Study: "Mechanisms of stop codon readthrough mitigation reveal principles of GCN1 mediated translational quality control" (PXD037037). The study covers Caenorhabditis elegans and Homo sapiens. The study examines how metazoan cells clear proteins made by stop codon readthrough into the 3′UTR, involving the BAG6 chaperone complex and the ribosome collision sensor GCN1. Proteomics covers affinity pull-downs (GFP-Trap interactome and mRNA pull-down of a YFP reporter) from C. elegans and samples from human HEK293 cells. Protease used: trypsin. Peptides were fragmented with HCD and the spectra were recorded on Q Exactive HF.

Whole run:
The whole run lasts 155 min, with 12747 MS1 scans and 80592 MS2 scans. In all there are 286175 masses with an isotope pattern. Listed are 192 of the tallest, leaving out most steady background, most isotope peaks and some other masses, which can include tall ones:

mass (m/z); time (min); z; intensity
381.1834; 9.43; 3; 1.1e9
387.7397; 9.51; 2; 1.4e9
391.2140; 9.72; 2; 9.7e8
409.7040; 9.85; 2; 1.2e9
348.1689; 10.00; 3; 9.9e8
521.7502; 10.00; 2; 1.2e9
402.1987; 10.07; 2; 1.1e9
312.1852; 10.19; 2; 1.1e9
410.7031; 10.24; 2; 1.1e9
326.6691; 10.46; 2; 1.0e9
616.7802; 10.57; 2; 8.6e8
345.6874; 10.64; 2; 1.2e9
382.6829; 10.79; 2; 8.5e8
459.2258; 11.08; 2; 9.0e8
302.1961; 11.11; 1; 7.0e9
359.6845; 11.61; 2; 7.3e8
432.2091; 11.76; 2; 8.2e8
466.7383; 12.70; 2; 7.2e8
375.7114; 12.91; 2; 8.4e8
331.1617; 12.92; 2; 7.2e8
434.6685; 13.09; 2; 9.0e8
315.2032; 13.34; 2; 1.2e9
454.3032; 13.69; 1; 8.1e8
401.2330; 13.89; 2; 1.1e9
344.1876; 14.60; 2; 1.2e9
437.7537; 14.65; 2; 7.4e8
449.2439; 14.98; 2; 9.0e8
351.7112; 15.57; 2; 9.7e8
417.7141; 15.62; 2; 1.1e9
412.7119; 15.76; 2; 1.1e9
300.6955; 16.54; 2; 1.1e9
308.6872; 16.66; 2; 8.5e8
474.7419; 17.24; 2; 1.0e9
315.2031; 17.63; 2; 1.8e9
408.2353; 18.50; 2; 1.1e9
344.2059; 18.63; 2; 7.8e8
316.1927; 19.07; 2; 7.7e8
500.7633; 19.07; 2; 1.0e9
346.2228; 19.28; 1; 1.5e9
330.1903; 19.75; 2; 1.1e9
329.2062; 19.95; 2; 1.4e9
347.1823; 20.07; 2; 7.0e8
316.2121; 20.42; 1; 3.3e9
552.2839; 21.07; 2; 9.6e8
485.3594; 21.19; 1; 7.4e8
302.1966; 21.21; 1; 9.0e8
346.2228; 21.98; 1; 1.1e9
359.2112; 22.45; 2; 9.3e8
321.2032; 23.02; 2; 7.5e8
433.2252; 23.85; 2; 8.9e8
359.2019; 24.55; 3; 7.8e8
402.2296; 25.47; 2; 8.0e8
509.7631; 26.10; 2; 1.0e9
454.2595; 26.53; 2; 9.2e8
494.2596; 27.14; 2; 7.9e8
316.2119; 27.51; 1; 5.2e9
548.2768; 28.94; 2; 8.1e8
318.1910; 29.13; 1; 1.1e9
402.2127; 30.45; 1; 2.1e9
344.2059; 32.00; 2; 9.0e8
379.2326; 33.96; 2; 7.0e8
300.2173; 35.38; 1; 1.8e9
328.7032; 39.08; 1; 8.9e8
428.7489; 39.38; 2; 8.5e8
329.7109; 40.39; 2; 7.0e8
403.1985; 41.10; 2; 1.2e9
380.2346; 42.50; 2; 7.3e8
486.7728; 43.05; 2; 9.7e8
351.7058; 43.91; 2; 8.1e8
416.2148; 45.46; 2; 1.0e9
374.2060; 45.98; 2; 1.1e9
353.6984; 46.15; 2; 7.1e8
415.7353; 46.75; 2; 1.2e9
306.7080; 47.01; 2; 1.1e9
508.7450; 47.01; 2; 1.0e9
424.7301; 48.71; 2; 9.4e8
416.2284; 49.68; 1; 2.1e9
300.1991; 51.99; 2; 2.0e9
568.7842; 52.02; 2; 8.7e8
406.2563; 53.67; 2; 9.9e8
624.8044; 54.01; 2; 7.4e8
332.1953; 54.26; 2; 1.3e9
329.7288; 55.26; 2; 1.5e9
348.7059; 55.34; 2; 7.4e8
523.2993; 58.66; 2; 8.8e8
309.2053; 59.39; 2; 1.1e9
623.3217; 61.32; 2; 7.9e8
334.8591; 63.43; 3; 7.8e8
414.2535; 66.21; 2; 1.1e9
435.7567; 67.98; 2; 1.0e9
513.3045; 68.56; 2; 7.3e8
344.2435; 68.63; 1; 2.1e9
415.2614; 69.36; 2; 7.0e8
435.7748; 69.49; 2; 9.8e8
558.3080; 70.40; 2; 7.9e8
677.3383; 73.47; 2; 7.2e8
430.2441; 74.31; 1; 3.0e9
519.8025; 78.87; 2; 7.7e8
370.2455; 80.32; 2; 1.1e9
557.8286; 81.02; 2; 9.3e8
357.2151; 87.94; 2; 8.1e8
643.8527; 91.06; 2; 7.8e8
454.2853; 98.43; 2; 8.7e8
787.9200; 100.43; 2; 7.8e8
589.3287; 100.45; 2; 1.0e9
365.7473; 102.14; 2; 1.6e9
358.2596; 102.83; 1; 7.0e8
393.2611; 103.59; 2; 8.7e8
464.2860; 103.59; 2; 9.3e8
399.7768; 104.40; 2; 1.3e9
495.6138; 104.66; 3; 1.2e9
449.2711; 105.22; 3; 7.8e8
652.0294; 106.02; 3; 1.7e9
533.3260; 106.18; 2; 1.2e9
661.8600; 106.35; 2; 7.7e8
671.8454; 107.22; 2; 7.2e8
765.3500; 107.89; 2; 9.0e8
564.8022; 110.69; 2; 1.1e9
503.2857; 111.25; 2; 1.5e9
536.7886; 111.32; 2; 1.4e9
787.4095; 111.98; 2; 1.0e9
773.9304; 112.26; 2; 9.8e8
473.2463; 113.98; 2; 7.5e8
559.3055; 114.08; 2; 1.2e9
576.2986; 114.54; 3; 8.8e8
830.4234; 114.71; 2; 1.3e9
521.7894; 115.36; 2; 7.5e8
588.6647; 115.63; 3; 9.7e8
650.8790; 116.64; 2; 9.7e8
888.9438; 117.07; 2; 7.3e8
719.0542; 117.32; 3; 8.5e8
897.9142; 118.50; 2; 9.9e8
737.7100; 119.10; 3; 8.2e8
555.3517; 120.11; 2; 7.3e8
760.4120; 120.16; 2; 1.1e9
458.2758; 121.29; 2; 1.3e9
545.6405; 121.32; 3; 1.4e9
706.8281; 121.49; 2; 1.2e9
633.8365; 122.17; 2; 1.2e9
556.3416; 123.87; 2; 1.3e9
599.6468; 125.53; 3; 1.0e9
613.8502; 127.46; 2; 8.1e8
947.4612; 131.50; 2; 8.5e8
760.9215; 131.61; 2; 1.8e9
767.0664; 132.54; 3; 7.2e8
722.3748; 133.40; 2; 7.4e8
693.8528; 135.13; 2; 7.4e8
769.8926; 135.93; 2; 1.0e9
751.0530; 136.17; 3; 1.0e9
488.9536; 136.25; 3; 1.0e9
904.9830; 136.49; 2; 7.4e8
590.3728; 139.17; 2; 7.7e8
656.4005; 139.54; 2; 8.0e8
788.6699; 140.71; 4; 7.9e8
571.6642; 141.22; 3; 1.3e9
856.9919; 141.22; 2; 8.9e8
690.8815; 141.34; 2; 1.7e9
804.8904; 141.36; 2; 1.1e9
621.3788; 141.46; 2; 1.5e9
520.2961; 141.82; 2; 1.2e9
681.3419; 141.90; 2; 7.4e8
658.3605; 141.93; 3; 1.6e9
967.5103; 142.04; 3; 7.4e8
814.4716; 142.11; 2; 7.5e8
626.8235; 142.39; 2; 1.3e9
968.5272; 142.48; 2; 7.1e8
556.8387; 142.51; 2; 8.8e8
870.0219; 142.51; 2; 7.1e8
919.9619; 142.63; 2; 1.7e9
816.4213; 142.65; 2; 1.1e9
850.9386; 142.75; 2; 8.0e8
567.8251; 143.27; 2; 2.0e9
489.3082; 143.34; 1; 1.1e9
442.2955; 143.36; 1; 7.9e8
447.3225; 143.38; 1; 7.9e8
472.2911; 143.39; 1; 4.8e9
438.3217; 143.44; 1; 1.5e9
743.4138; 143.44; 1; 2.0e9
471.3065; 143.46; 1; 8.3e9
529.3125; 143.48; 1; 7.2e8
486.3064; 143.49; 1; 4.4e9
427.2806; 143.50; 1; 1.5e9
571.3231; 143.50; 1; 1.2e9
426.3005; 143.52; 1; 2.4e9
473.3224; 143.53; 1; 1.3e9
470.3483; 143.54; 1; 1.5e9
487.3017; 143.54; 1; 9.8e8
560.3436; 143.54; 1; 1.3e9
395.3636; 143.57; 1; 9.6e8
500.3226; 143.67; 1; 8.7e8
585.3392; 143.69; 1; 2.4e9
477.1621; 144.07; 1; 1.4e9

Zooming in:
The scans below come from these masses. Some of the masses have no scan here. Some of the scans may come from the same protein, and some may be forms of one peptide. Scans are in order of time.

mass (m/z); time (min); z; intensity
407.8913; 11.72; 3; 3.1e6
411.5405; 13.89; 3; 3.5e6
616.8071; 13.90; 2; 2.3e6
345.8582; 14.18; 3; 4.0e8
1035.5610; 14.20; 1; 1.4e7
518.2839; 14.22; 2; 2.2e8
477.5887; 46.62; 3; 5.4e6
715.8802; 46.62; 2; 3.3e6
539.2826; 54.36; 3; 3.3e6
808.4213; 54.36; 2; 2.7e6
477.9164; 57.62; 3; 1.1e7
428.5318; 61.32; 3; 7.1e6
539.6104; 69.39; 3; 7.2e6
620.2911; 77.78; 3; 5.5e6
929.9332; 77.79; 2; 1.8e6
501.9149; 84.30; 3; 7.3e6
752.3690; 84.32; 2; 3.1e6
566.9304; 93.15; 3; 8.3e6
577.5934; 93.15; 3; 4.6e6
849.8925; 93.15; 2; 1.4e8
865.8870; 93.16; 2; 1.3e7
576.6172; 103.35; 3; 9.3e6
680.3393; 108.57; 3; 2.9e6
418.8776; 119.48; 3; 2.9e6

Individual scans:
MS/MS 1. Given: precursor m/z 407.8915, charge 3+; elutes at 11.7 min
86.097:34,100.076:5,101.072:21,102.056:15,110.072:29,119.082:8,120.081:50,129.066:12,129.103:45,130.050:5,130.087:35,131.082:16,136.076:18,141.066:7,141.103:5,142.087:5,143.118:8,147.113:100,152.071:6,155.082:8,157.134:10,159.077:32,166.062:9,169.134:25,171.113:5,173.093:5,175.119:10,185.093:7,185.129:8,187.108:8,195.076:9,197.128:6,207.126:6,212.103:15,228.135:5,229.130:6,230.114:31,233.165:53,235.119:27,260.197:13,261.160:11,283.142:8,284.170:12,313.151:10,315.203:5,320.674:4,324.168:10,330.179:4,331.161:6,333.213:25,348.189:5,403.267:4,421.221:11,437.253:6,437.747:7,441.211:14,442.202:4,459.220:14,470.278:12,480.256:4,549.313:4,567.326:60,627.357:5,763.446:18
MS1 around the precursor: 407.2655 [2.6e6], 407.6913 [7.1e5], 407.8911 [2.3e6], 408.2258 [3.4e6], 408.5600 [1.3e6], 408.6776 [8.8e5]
Annotated peaks: y1 147.113; y2 333.213; y3 470.278; y4 567.326; y4 2+ 284.170; y6 763.446; b2 159.077; b3 230.114; b4 331.161; b5 459.220; y1-H2O 129.103; y1-NH3 130.087; y2-H2O 315.203; y4-H2O 549.313; y7-NH3 2+ 437.747; b2-H2O 141.066; b3-H2O 212.103; b4-H2O 313.151; b5-H2O 441.211; a2 131.082; internal GA 129.066; internal AT-H2O 155.082; internal PV-CO 169.134; internal AT 173.093; internal PV 197.128; internal PH-CO 207.126; internal PH 235.119; internal HK(cm) 324.168; internal PHK(cm) 421.221; imm Q 101.072; imm H 110.072
Candidates, best first: {"TGATQPVPHK(cm)K": "75%"}
Source protein: Small ribosomal subunit protein eS8 (rps-8, P48156), if the peptide is right

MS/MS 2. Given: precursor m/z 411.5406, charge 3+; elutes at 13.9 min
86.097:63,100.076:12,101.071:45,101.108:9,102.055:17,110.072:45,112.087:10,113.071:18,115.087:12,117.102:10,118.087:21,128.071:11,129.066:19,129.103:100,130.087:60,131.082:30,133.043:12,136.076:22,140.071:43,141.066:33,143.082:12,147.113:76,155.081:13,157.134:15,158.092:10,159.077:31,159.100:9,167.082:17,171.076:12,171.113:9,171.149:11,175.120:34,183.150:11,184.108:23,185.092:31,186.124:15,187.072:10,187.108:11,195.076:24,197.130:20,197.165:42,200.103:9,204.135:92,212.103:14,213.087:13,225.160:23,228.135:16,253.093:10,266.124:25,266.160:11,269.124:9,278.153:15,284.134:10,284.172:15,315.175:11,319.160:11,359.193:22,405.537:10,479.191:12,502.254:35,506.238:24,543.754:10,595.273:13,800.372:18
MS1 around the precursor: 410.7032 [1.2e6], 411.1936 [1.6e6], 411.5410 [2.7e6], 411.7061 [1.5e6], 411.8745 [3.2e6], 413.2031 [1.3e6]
Annotated peaks: y1 147.113; y2 204.135; y3 319.160; y4 479.191; y9 2+ 502.254; b10 2+ 543.754; y1-H2O 129.103; y1-NH3 130.087; y2-H2O 186.124; y2-NH3 187.108; b2-H2O 212.103; b2-NH3 213.087; b3-H2O 269.124; b9-H2O 2+ 506.238; a1 101.071; precursor-H2O 3+ 405.537; imm L/I 86.097; imm K 101.108; imm R-NH3 112.087; imm C(cam) 133.043
Candidates, best first: {"QTGTRPIC(cam)DGK": "99%"}
Source protein: Iron-binding zinc finger CDGSH type domain-containing protein (cisd-3.2, Q9BKQ9)

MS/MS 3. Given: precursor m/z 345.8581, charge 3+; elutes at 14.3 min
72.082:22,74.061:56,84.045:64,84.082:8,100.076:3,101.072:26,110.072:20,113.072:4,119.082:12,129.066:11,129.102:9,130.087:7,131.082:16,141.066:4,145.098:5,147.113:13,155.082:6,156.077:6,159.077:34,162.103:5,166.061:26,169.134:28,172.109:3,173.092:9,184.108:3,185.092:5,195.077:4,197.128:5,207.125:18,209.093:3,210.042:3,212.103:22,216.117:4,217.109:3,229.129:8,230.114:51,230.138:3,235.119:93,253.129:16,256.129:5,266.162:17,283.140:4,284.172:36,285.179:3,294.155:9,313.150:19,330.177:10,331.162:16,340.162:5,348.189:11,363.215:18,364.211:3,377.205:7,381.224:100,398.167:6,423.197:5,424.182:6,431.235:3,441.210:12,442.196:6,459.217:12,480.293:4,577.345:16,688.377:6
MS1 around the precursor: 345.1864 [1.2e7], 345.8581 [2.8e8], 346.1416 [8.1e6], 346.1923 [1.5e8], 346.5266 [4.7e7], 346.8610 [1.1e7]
Annotated peaks: y1 147.113; y1 2+ 74.061; y2 284.172; y3 381.224; y4 480.293; y5 577.345; b2 159.077; b3 230.114; b4 331.162; b5 459.217; y1-H2O 129.102; y1-NH3 130.087; y2-H2O 266.162; y3-H2O 363.215; y6-NH3 688.377; b2-H2O 141.066; b3-H2O 212.103; b4-H2O 313.150; b5-H2O 441.210; b5-NH3 442.196; a2 131.082; internal GA 129.066; internal AT-CO 145.098; internal AT-H2O 155.082; internal PV-CO 169.134; internal AT 173.092; internal PV 197.128; internal PH-CO 207.125; internal PH 235.119; imm V 72.082; imm Q-NH3 84.045; imm K-NH3 84.082; imm Q 101.072; imm H 110.072
Candidates, best first: {"TGATQPVPHK": "99%"}
Source protein: Small ribosomal subunit protein eS8 (rps-8, P48156)

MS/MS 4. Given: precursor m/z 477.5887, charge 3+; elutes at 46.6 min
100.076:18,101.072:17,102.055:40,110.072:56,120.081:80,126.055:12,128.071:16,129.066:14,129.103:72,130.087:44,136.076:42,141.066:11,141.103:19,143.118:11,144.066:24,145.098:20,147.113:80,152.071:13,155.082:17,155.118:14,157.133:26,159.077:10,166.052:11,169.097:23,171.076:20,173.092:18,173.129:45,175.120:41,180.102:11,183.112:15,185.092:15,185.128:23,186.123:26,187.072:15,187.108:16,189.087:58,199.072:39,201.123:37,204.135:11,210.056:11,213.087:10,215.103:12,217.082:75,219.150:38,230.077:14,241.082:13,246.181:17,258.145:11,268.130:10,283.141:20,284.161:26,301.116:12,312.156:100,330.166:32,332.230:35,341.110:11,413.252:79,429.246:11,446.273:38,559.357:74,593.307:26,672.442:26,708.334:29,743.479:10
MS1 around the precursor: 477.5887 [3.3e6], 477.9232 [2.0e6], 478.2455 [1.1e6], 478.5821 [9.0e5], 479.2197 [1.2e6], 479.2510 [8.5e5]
Annotated peaks: y1 147.113; y2 332.230; y3 446.273; y4 559.357; y5 672.442; y6 743.479; b2 201.123; b3 330.166; y1-H2O 129.103; y1-NH3 130.087; y3-NH3 429.246; b2-H2O 183.112; b3-H2O 312.156; a2 173.129; internal DNA 301.116; internal LNK(cam) 413.252; imm E 102.055
Candidates, best first: {"LSEEDNAILNK(cam)K": "75%"}
Source protein: Small ribosomal subunit protein eS8 (rps-8, P48156), if the peptide is right

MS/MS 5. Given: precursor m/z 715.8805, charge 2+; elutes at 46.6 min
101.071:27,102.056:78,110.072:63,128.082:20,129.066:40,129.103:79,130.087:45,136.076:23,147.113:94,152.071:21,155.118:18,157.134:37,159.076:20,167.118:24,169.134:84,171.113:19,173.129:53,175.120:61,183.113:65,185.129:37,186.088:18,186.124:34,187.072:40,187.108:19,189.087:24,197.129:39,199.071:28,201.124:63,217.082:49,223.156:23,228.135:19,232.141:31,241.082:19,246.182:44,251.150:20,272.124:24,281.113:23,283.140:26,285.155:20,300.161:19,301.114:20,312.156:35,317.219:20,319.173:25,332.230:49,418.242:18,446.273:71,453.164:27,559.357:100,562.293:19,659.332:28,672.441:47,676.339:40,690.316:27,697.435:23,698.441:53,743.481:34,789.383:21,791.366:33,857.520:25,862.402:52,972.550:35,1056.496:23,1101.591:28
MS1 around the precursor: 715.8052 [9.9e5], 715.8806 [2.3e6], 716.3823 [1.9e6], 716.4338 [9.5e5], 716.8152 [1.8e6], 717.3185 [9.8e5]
Annotated peaks: y1 147.113; y2 332.230; y3 446.273; y4 559.357; y5 672.441; y6 743.481; y7 857.520; y8 972.550; y9 1101.591; y11 2+ 659.332; b2 201.124; y1-H2O 129.103; y1-NH3 130.087; b2-H2O 183.113; b3-H2O 312.156; a2 173.129; internal DNA 301.114; imm E 102.056
Candidates, best first: {"LSEEDNAILNK(cam)K": "90%"}
Source protein: Small ribosomal subunit protein eS8 (rps-8, P48156)

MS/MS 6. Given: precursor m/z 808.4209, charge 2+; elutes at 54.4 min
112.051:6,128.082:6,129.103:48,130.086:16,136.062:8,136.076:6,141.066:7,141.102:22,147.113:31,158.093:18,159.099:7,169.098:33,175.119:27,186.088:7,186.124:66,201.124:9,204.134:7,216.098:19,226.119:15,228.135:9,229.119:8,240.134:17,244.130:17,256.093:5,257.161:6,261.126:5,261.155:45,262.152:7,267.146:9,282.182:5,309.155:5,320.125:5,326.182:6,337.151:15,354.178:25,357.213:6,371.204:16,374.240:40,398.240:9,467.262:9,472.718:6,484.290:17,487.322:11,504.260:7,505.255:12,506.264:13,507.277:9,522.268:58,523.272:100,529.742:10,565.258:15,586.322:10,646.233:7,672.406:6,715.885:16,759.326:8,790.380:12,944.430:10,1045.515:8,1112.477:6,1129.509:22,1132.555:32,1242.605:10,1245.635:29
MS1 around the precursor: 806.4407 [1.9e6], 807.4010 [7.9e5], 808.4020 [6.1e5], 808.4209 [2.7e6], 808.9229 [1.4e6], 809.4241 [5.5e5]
Annotated peaks: y1 147.113; y2 261.155; y3 374.240; y4 487.322; y6 672.406; y9 1045.515; y9 2+ 523.272; y10 1132.555; y11 1245.635; y12 2+ 715.885; b2 186.088; b3 371.204; b4 484.290; b8 944.430; b8 2+ 472.718; b9 2+ 529.742; b10 1129.509; b10 2+ 565.258; b11 1242.605; y1-H2O 129.103; y1-NH3 130.086; y2-NH3 244.130; y3-NH3 357.213; b3-NH3 354.178; b4-NH3 467.262; b10-NH3 1112.477; a2 158.093; internal LS 201.124; internal LN 228.135; internal AK(cam) 257.161
Candidates, best first: {"NAK(cam)LSEEDNAILNK": "90%"}
Source protein: Small ribosomal subunit protein eS8 (rps-8, P48156)

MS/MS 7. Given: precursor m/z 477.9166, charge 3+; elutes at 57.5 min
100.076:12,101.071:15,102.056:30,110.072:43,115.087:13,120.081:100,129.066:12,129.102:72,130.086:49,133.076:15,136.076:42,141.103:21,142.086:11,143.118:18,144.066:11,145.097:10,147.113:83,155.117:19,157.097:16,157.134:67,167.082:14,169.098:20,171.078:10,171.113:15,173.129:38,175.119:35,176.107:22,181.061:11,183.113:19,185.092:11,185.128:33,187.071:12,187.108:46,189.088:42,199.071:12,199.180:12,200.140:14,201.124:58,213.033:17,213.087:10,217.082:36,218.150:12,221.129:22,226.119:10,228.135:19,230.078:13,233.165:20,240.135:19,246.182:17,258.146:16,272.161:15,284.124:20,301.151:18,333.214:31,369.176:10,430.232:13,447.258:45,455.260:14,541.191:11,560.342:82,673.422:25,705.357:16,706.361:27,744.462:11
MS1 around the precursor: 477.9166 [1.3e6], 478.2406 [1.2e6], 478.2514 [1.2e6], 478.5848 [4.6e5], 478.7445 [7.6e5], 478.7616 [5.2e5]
Relative to scan 5, this peptide measures about 0.98 Da heavier. Recurring here: that scan's b2 and y1. Shifted by that mass: that scan's y2 to 333.214, y3 to 447.258, y4 to 560.342, y5 to 673.422, y6 to 744.462.
Annotated peaks: y1 147.113; y2 333.214; y3 447.258; y4 560.342; y5 673.422; y6 744.462; b2 201.124; y1-H2O 129.102; y1-NH3 130.086; y3-NH3 430.232; y4-NH3 2+ 272.161; b2-H2O 183.113; a2 173.129; imm E 102.056
Candidates, best first: {"LSEEDNAILNK(cm)K": "75%"}
Source protein: Small ribosomal subunit protein eS8 (rps-8, P48156), if the peptide is right

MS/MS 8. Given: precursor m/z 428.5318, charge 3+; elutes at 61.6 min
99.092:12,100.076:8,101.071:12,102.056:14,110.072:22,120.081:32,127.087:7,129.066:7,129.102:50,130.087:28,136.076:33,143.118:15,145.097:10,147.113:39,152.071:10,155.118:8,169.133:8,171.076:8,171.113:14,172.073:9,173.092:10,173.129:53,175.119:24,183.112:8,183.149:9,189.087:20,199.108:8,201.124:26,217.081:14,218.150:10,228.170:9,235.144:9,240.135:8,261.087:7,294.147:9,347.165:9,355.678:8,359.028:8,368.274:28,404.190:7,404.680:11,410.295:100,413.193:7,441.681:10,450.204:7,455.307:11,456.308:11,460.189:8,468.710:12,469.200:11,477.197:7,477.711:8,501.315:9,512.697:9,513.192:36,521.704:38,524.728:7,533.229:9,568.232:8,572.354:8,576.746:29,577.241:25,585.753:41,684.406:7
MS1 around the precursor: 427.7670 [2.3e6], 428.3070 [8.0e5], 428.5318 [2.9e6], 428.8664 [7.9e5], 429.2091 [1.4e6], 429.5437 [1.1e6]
Against scan 5, this peptide measures about 147.17 Da lighter. The peaks in common include that scan's b2 and y1. Moved by the same mass, divided by the ion's charge: scan 5's y11 2+ to 585.753 (y10 2+ here).
Annotated peaks: y1 147.113; y7 2+ 413.193; y8 2+ 477.711; y10 2+ 585.753; b2 201.124; y1-H2O 129.102; y1-NH3 130.087; y7-H2O 2+ 404.190; y7-NH3 2+ 404.680; y8-H2O 2+ 468.710; y8-NH3 2+ 469.200; y9-H2O 2+ 533.229; y10-H2O 2+ 576.746; y10-NH3 2+ 577.241; b2-H2O 183.112; a2 173.129; imm E 102.056
Candidates, best first: {"LSEEDNAILNK with a calcium ion in place of two protons (+37.947 Da); the site is not settled": "90%"}
Source protein: Small ribosomal subunit protein eS8 (rps-8, P48156)

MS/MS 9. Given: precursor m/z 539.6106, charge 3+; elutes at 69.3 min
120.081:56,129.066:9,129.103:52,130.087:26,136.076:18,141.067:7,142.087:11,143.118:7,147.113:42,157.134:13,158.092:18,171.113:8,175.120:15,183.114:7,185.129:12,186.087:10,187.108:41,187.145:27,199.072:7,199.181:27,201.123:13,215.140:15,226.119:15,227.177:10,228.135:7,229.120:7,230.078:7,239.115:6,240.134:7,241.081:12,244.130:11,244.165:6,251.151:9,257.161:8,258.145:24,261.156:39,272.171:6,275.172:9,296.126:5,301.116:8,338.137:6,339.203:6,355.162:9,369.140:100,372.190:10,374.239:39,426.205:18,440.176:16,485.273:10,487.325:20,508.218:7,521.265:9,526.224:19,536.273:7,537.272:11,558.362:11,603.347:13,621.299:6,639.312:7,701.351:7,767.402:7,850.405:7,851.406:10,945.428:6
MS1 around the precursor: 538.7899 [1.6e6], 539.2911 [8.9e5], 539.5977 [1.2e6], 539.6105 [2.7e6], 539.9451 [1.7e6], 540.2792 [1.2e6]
Compared with scan 6, the neutral mass is about 0.98 Da heavier. The peaks in common include that scan's b2, y1, y2, y3 and y4. Shifted by that mass: that scan's b3 to 372.190, b4 to 485.273, b8 to 945.428.
Annotated peaks: y1 147.113; y2 261.156; y3 374.239; y4 487.325; y4 2+ 244.165; y5 558.362; b2 186.087; b3 372.190; b4 485.273; b6 701.351; b8 945.428; y1-H2O 129.103; y1-NH3 130.087; y2-NH3 244.130; b3-NH3 355.162; a2 158.092; internal DNA 301.116
Candidates, best first: {"NAK(cm)LSEEDNAILNK": "75%"}
Source protein: Small ribosomal subunit protein eS8 (rps-8, P48156), if the peptide is right

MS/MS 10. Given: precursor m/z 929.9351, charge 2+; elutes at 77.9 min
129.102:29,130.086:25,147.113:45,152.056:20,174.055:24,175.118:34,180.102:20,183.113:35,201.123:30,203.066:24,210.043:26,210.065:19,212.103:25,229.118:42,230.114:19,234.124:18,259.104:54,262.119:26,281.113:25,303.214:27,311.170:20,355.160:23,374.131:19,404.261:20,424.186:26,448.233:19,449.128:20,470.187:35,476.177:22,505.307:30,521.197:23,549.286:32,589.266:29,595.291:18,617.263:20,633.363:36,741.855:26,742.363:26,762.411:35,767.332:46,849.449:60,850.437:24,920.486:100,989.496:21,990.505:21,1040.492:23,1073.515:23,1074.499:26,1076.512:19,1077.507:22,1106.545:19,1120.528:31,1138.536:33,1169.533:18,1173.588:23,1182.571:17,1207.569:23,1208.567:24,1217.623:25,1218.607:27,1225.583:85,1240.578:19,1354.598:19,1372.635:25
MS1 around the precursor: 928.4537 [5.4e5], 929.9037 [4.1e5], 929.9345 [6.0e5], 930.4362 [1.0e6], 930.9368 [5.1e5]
Annotated peaks: y1 147.113; y2 303.214; y3 404.261; y4 505.307; y5 633.363; y6 762.411; y7 849.449; y8 920.486; y9 1138.536; y10 1225.583; y11 1372.635; b2 229.118; y1-H2O 129.102; y1-NH3 130.086; y9-H2O 1120.528; y10-H2O 1207.569; y10-NH3 1208.567; b4-H2O 355.160; b5-NH3 470.187; b6-NH3 617.263; a2 201.123; internal DS 203.066; internal QT-H2O 212.103; internal QT 230.114; internal NF-CO 234.124; internal SGN 259.104; internal NF 262.119; internal DSGN 374.131
Candidates, best first: {"LDSGNFSW(diox)ASEQTTRK": "90%"}
Source protein: Small ribosomal subunit protein eS8 (rps-8, P48156)

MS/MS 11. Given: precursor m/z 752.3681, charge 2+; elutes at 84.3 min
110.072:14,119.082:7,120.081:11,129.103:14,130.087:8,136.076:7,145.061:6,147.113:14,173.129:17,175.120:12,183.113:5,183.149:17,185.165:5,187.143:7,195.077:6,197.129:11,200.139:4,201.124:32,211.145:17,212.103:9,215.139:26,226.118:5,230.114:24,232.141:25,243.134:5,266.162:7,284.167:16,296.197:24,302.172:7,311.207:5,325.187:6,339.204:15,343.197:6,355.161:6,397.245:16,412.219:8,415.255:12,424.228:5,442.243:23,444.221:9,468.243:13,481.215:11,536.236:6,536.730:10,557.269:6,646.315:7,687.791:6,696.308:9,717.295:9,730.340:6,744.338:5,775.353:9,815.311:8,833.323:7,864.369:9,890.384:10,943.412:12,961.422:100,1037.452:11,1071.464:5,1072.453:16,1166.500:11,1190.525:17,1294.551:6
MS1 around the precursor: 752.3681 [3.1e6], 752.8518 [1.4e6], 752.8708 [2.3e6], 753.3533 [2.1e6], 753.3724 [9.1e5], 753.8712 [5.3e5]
Annotated peaks: y1 147.113; y4 442.243; y5 557.269; y6 717.295; y7 864.369; y8 961.422; y8 2+ 481.215; y10 1190.525; b2 201.124; b4 415.255; y1-H2O 129.103; y1-NH3 130.087; y2-H2O 266.162; y4-H2O 424.228; y8-H2O 943.412; y9-H2O 1071.464; y9-NH3 1072.453; y9-H2O 2+ 536.236; y9-NH3 2+ 536.730; b2-H2O 183.113; b3-H2O 296.197; b4-H2O 397.245; a2 173.129; internal IT-CO 187.143; internal IT-H2O 197.129; internal TQ-H2O 212.103; internal IT 215.139; internal QP 226.118; internal TQ 230.114; internal SIT 302.172; internal ITQ-H2O 325.187; internal ITQ 343.197; imm H 110.072; imm F 120.081
Candidates, best first: {"LSITQPFC(cam)DGTHK": "99%"}
Source protein: Iron-binding zinc finger CDGSH type domain-containing protein (cisd-3.2, Q9BKQ9)

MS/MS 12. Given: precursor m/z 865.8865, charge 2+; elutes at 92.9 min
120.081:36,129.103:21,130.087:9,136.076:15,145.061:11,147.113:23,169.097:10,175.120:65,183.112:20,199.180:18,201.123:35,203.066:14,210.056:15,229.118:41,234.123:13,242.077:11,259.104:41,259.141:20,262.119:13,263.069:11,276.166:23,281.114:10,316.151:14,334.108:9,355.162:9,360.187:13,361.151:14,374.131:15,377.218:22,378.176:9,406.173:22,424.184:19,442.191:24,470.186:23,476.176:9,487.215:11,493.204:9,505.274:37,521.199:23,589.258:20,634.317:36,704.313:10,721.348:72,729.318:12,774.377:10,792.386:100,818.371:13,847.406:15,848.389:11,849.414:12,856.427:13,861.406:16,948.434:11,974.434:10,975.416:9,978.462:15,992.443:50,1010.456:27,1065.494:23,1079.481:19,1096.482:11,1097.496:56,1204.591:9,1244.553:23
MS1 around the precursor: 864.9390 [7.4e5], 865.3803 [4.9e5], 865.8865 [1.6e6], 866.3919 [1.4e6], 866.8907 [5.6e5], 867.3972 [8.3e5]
Compared with scan 10, this peptide measures about 128.10 Da lighter. Shared peaks include scan 10's b2. Moved by the same mass: scan 10's y2 to 175.120 (y1 here), y3 to 276.166 (y2 here), y4 to 377.218 (y3 here), y5 to 505.274 (y4 here), y6 to 634.317 (y5 here).
Annotated peaks: y1 175.120; y2 276.166; y3 377.218; y4 505.274; y5 634.317; y6 721.348; y7 792.386; y8 1010.456; y9 1097.496; y10 1244.553; b2 229.118; b3 316.151; b5 487.215; y2-NH3 259.141; y3-NH3 360.187; y7-H2O 774.377; y8-H2O 992.443; y9-H2O 1079.481; b4-H2O 355.162; b5-NH3 470.186; a2 201.123; internal SG 145.061; internal DS 203.066; internal NF-CO 234.123; internal SGN 259.104; internal NF 262.119; internal DSGN 374.131; internal SGNF 406.173; imm F 120.081
Candidates, best first: {"LDSGNFSW(diox)ASEQTTR": "90%"}
Source protein: Small ribosomal subunit protein eS8 (rps-8, P48156)

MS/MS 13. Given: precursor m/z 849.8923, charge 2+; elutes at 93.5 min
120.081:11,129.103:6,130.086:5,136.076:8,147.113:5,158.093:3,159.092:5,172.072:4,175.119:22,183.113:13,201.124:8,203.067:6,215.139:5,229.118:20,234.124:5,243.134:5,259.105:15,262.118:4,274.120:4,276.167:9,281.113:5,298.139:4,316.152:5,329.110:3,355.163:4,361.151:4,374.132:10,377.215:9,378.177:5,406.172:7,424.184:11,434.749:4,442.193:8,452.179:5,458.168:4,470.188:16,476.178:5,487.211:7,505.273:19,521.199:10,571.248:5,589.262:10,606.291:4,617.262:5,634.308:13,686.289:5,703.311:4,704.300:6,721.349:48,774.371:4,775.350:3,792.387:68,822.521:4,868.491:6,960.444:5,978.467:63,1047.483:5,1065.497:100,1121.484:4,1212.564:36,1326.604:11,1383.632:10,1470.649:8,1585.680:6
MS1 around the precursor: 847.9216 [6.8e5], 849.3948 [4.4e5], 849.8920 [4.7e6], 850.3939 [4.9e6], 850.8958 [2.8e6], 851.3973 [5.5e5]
Relative to scan 12, the neutral mass is about 31.99 Da lighter. The peaks in common include scan 12's b3, b5, y1, y2, y3, y4, y6 and y7. Shifted by that mass: that scan's y8 to 978.467, y9 to 1065.497, y10 to 1212.564.
Annotated peaks: y1 175.119; y2 276.167; y3 377.215; y4 505.273; y6 721.349; y7 792.387; y8 978.467; y9 1065.497; y10 1212.564; y11 1326.604; y12 1383.632; y14 1585.680; b2 229.118; b3 316.152; b5 487.211; y1-NH3 158.093; y7-H2O 774.371; y9-H2O 1047.483; b3-H2O 298.139; b4-H2O 355.163; b5-NH3 470.188; b6-NH3 617.262; b7-H2O 703.311; a2 201.124; internal GN 172.072; internal DS 203.067; internal NF-CO 234.124; internal SGN 259.105; internal NF 262.118; internal SW 274.120; internal DSGN 374.132; internal SGNF 406.172; imm F 120.081; imm W 159.092
Candidates, best first: {"LDSGNFSWASEQTTR": "99%"}
Source protein: Small ribosomal subunit protein eS8 (rps-8, P48156)

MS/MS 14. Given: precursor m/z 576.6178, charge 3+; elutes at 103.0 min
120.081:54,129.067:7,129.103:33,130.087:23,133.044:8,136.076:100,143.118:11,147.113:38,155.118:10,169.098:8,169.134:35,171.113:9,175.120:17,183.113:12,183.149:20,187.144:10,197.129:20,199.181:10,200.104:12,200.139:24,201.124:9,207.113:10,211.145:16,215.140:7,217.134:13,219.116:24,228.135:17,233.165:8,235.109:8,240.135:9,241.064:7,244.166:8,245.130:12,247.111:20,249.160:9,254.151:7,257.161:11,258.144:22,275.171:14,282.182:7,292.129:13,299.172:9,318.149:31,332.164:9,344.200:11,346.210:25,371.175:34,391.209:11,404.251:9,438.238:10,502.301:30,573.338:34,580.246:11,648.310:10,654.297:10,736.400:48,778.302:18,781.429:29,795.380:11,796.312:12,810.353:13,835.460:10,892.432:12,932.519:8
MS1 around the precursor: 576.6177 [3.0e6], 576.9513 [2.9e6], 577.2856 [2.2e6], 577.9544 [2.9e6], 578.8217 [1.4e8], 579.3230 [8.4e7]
Annotated peaks: y1 147.113; y2 275.171; y3 346.210; y5 502.301; y6 573.338; y7 736.400; y8 835.460; y9 932.519; b2 247.111; b3 318.149; b5 580.246; b7 796.312; y1-H2O 129.103; y1-NH3 130.087; y2-H2O 257.161; y2-NH3 258.144; b2-CH4SO 183.113; b3-CH4SO 254.151; b7-H2O 778.302; a2 219.116; internal AG 129.067; internal VA-CO 143.118; internal PV-CO 169.134; internal VA 171.113; internal PV 197.129; internal AQ 200.104; internal YA-CO 207.113; internal AGV 228.135; internal YA 235.109; internal YAG 292.129; internal VAQ 299.172; imm F 120.081; imm Y 136.076
Candidates, best first: {"M(ox)VAFDESPVYAGVAQK": "99%"}
Source protein: Iron-binding zinc finger CDGSH type domain-containing protein (cisd-3.2, Q9BKQ9)

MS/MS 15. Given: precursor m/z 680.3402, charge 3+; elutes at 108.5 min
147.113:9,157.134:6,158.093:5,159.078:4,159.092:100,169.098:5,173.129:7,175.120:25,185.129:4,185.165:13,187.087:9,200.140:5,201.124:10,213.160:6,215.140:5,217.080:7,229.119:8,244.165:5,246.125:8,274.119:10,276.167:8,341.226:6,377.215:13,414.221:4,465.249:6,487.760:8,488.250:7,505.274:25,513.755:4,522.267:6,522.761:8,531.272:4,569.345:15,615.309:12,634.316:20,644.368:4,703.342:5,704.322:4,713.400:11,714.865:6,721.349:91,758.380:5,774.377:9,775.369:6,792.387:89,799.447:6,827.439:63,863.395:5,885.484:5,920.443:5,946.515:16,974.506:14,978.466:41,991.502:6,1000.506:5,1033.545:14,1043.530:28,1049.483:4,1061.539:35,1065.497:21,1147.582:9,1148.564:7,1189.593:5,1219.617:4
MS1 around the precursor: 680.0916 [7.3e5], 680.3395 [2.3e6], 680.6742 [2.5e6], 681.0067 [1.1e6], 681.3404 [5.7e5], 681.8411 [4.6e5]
Compared with scan 13, this peptide measures about 340.23 Da heavier. The peaks in common include scan 13's y1, y2, y3, y4, y6, y7, y8 and y9. Shifted by that mass: that scan's b2 to 569.345 (b5 here), b5 to 827.439 (b8 here).
Annotated peaks: y1 175.120; y2 276.167; y3 377.215; y4 505.274; y5 634.316; y6 721.349; y7 792.387; y8 978.466; y9 1065.497; b2 185.129; b5 569.345; b7 713.400; b8 827.439; b8 2+ 414.221; b9 974.506; b9 2+ 487.760; b10 1061.539; b10 2+ 531.272; b13 2+ 703.342; y1-NH3 158.093; y4-NH3 488.250; y6-NH3 704.322; y7-H2O 774.377; b10-H2O 1043.530; b10-H2O 2+ 522.267; b10-NH3 2+ 522.761; b11-H2O 2+ 615.309; a2 157.134; a8 799.447; a9 946.515; a10 1033.545; internal AS 159.078; internal LD-CO 201.124; internal LD 229.119; internal SW-CO 246.125; internal SW 274.119; imm W 159.092
Candidates, best first: {"ALRLDSGNFSWASEQTTR": "99%"}
Source protein: Small ribosomal subunit protein eS8 (rps-8, P48156)

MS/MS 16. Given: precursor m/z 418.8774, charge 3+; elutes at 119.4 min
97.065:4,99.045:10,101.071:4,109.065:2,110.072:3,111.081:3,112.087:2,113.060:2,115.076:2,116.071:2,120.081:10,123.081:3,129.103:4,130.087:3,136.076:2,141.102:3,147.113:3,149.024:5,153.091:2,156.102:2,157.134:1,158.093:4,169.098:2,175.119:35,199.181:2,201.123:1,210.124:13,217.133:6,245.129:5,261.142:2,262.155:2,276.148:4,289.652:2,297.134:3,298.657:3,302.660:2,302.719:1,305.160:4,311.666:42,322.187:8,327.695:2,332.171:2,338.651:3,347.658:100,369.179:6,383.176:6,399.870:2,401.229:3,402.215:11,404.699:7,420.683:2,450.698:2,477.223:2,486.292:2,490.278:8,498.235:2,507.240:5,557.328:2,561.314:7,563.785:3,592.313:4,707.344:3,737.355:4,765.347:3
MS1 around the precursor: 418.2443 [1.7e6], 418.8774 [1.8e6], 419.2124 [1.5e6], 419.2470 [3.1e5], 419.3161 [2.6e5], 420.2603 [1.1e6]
Annotated peaks: y1 175.119; y2 322.187; y3 2+ 210.124; y4 490.278; y5 561.314; y8 2+ 450.698; y9 2+ 507.240; y10 2+ 563.785; y11 3+ 399.870; b8 765.347; y1-NH3 158.093; y2-NH3 305.160; y3-H2O 401.229; y3-NH3 402.215; y9-H2O 2+ 498.235; a2 101.071; a8 737.355; imm R-NH3 112.087; imm F 120.081
Candidates, best first: {"GAIISVDAAPFR and a calcium ion in place of two protons (+37.947 Da), position not fixed by the fragments": "90%"}
Source protein: Small ribosomal subunit protein eS8 (rps-8, P48156)

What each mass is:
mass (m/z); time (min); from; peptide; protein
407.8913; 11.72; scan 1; TGATQPVPHK(cm)K (uncertain); rps-8, if the peptide is right
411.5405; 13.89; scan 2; QTGTRPIC(cam)DGK; cisd-3.2
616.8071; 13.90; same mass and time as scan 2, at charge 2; QTGTRPIC(cam)DGK; cisd-3.2
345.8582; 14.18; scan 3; TGATQPVPHK; rps-8
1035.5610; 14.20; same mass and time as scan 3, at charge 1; TGATQPVPHK; rps-8
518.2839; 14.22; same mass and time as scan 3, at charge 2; TGATQPVPHK; rps-8
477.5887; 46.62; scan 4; LSEEDNAILNK(cam)K (uncertain); rps-8, if the peptide is right
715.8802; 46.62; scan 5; LSEEDNAILNK(cam)K; rps-8
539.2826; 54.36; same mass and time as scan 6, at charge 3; NAK(cam)LSEEDNAILNK; rps-8
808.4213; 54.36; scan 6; NAK(cam)LSEEDNAILNK; rps-8
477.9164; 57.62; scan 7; LSEEDNAILNK(cm)K (uncertain); rps-8, if the peptide is right
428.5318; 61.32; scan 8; LSEEDNAILNK, carrying a calcium ion in place of two protons (+37.947 Da) at an undetermined site; rps-8
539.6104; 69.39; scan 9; NAK(cm)LSEEDNAILNK (uncertain); rps-8, if the peptide is right
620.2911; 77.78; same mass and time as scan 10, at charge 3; LDSGNFSW(diox)ASEQTTRK; rps-8
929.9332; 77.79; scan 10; LDSGNFSW(diox)ASEQTTRK; rps-8
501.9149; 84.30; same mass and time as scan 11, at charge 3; LSITQPFC(cam)DGTHK; cisd-3.2
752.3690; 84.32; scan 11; LSITQPFC(cam)DGTHK; cisd-3.2
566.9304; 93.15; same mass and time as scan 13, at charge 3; LDSGNFSWASEQTTR; rps-8
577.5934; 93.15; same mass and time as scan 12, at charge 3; LDSGNFSW(diox)ASEQTTR; rps-8
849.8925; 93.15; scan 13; LDSGNFSWASEQTTR; rps-8
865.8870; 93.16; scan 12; LDSGNFSW(diox)ASEQTTR; rps-8
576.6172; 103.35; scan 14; M(ox)VAFDESPVYAGVAQK; cisd-3.2
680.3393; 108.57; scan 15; ALRLDSGNFSWASEQTTR; rps-8
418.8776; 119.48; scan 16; GAIISVDAAPFR, carrying a calcium ion in place of two protons (+37.947 Da) at an undetermined site; rps-8

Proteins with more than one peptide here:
- Scans 2, 11 and 14: 3 peptides of Iron-binding zinc finger CDGSH type domain-containing protein (cisd-3.2, Q9BKQ9). These scans cover residues 65-77, 104-114 and 130-145 of its 156 residues.
- Scans 3, 5, 6, 8, 10, 12, 13, 15 and 16: 8 peptides of Small ribosomal subunit protein eS8 (rps-8, P48156). These scans cover residues 14-23, 57-75, 99-110 and 126-140 of its 208 residues. Scans 1, 4, 7 and 9 may belong here too.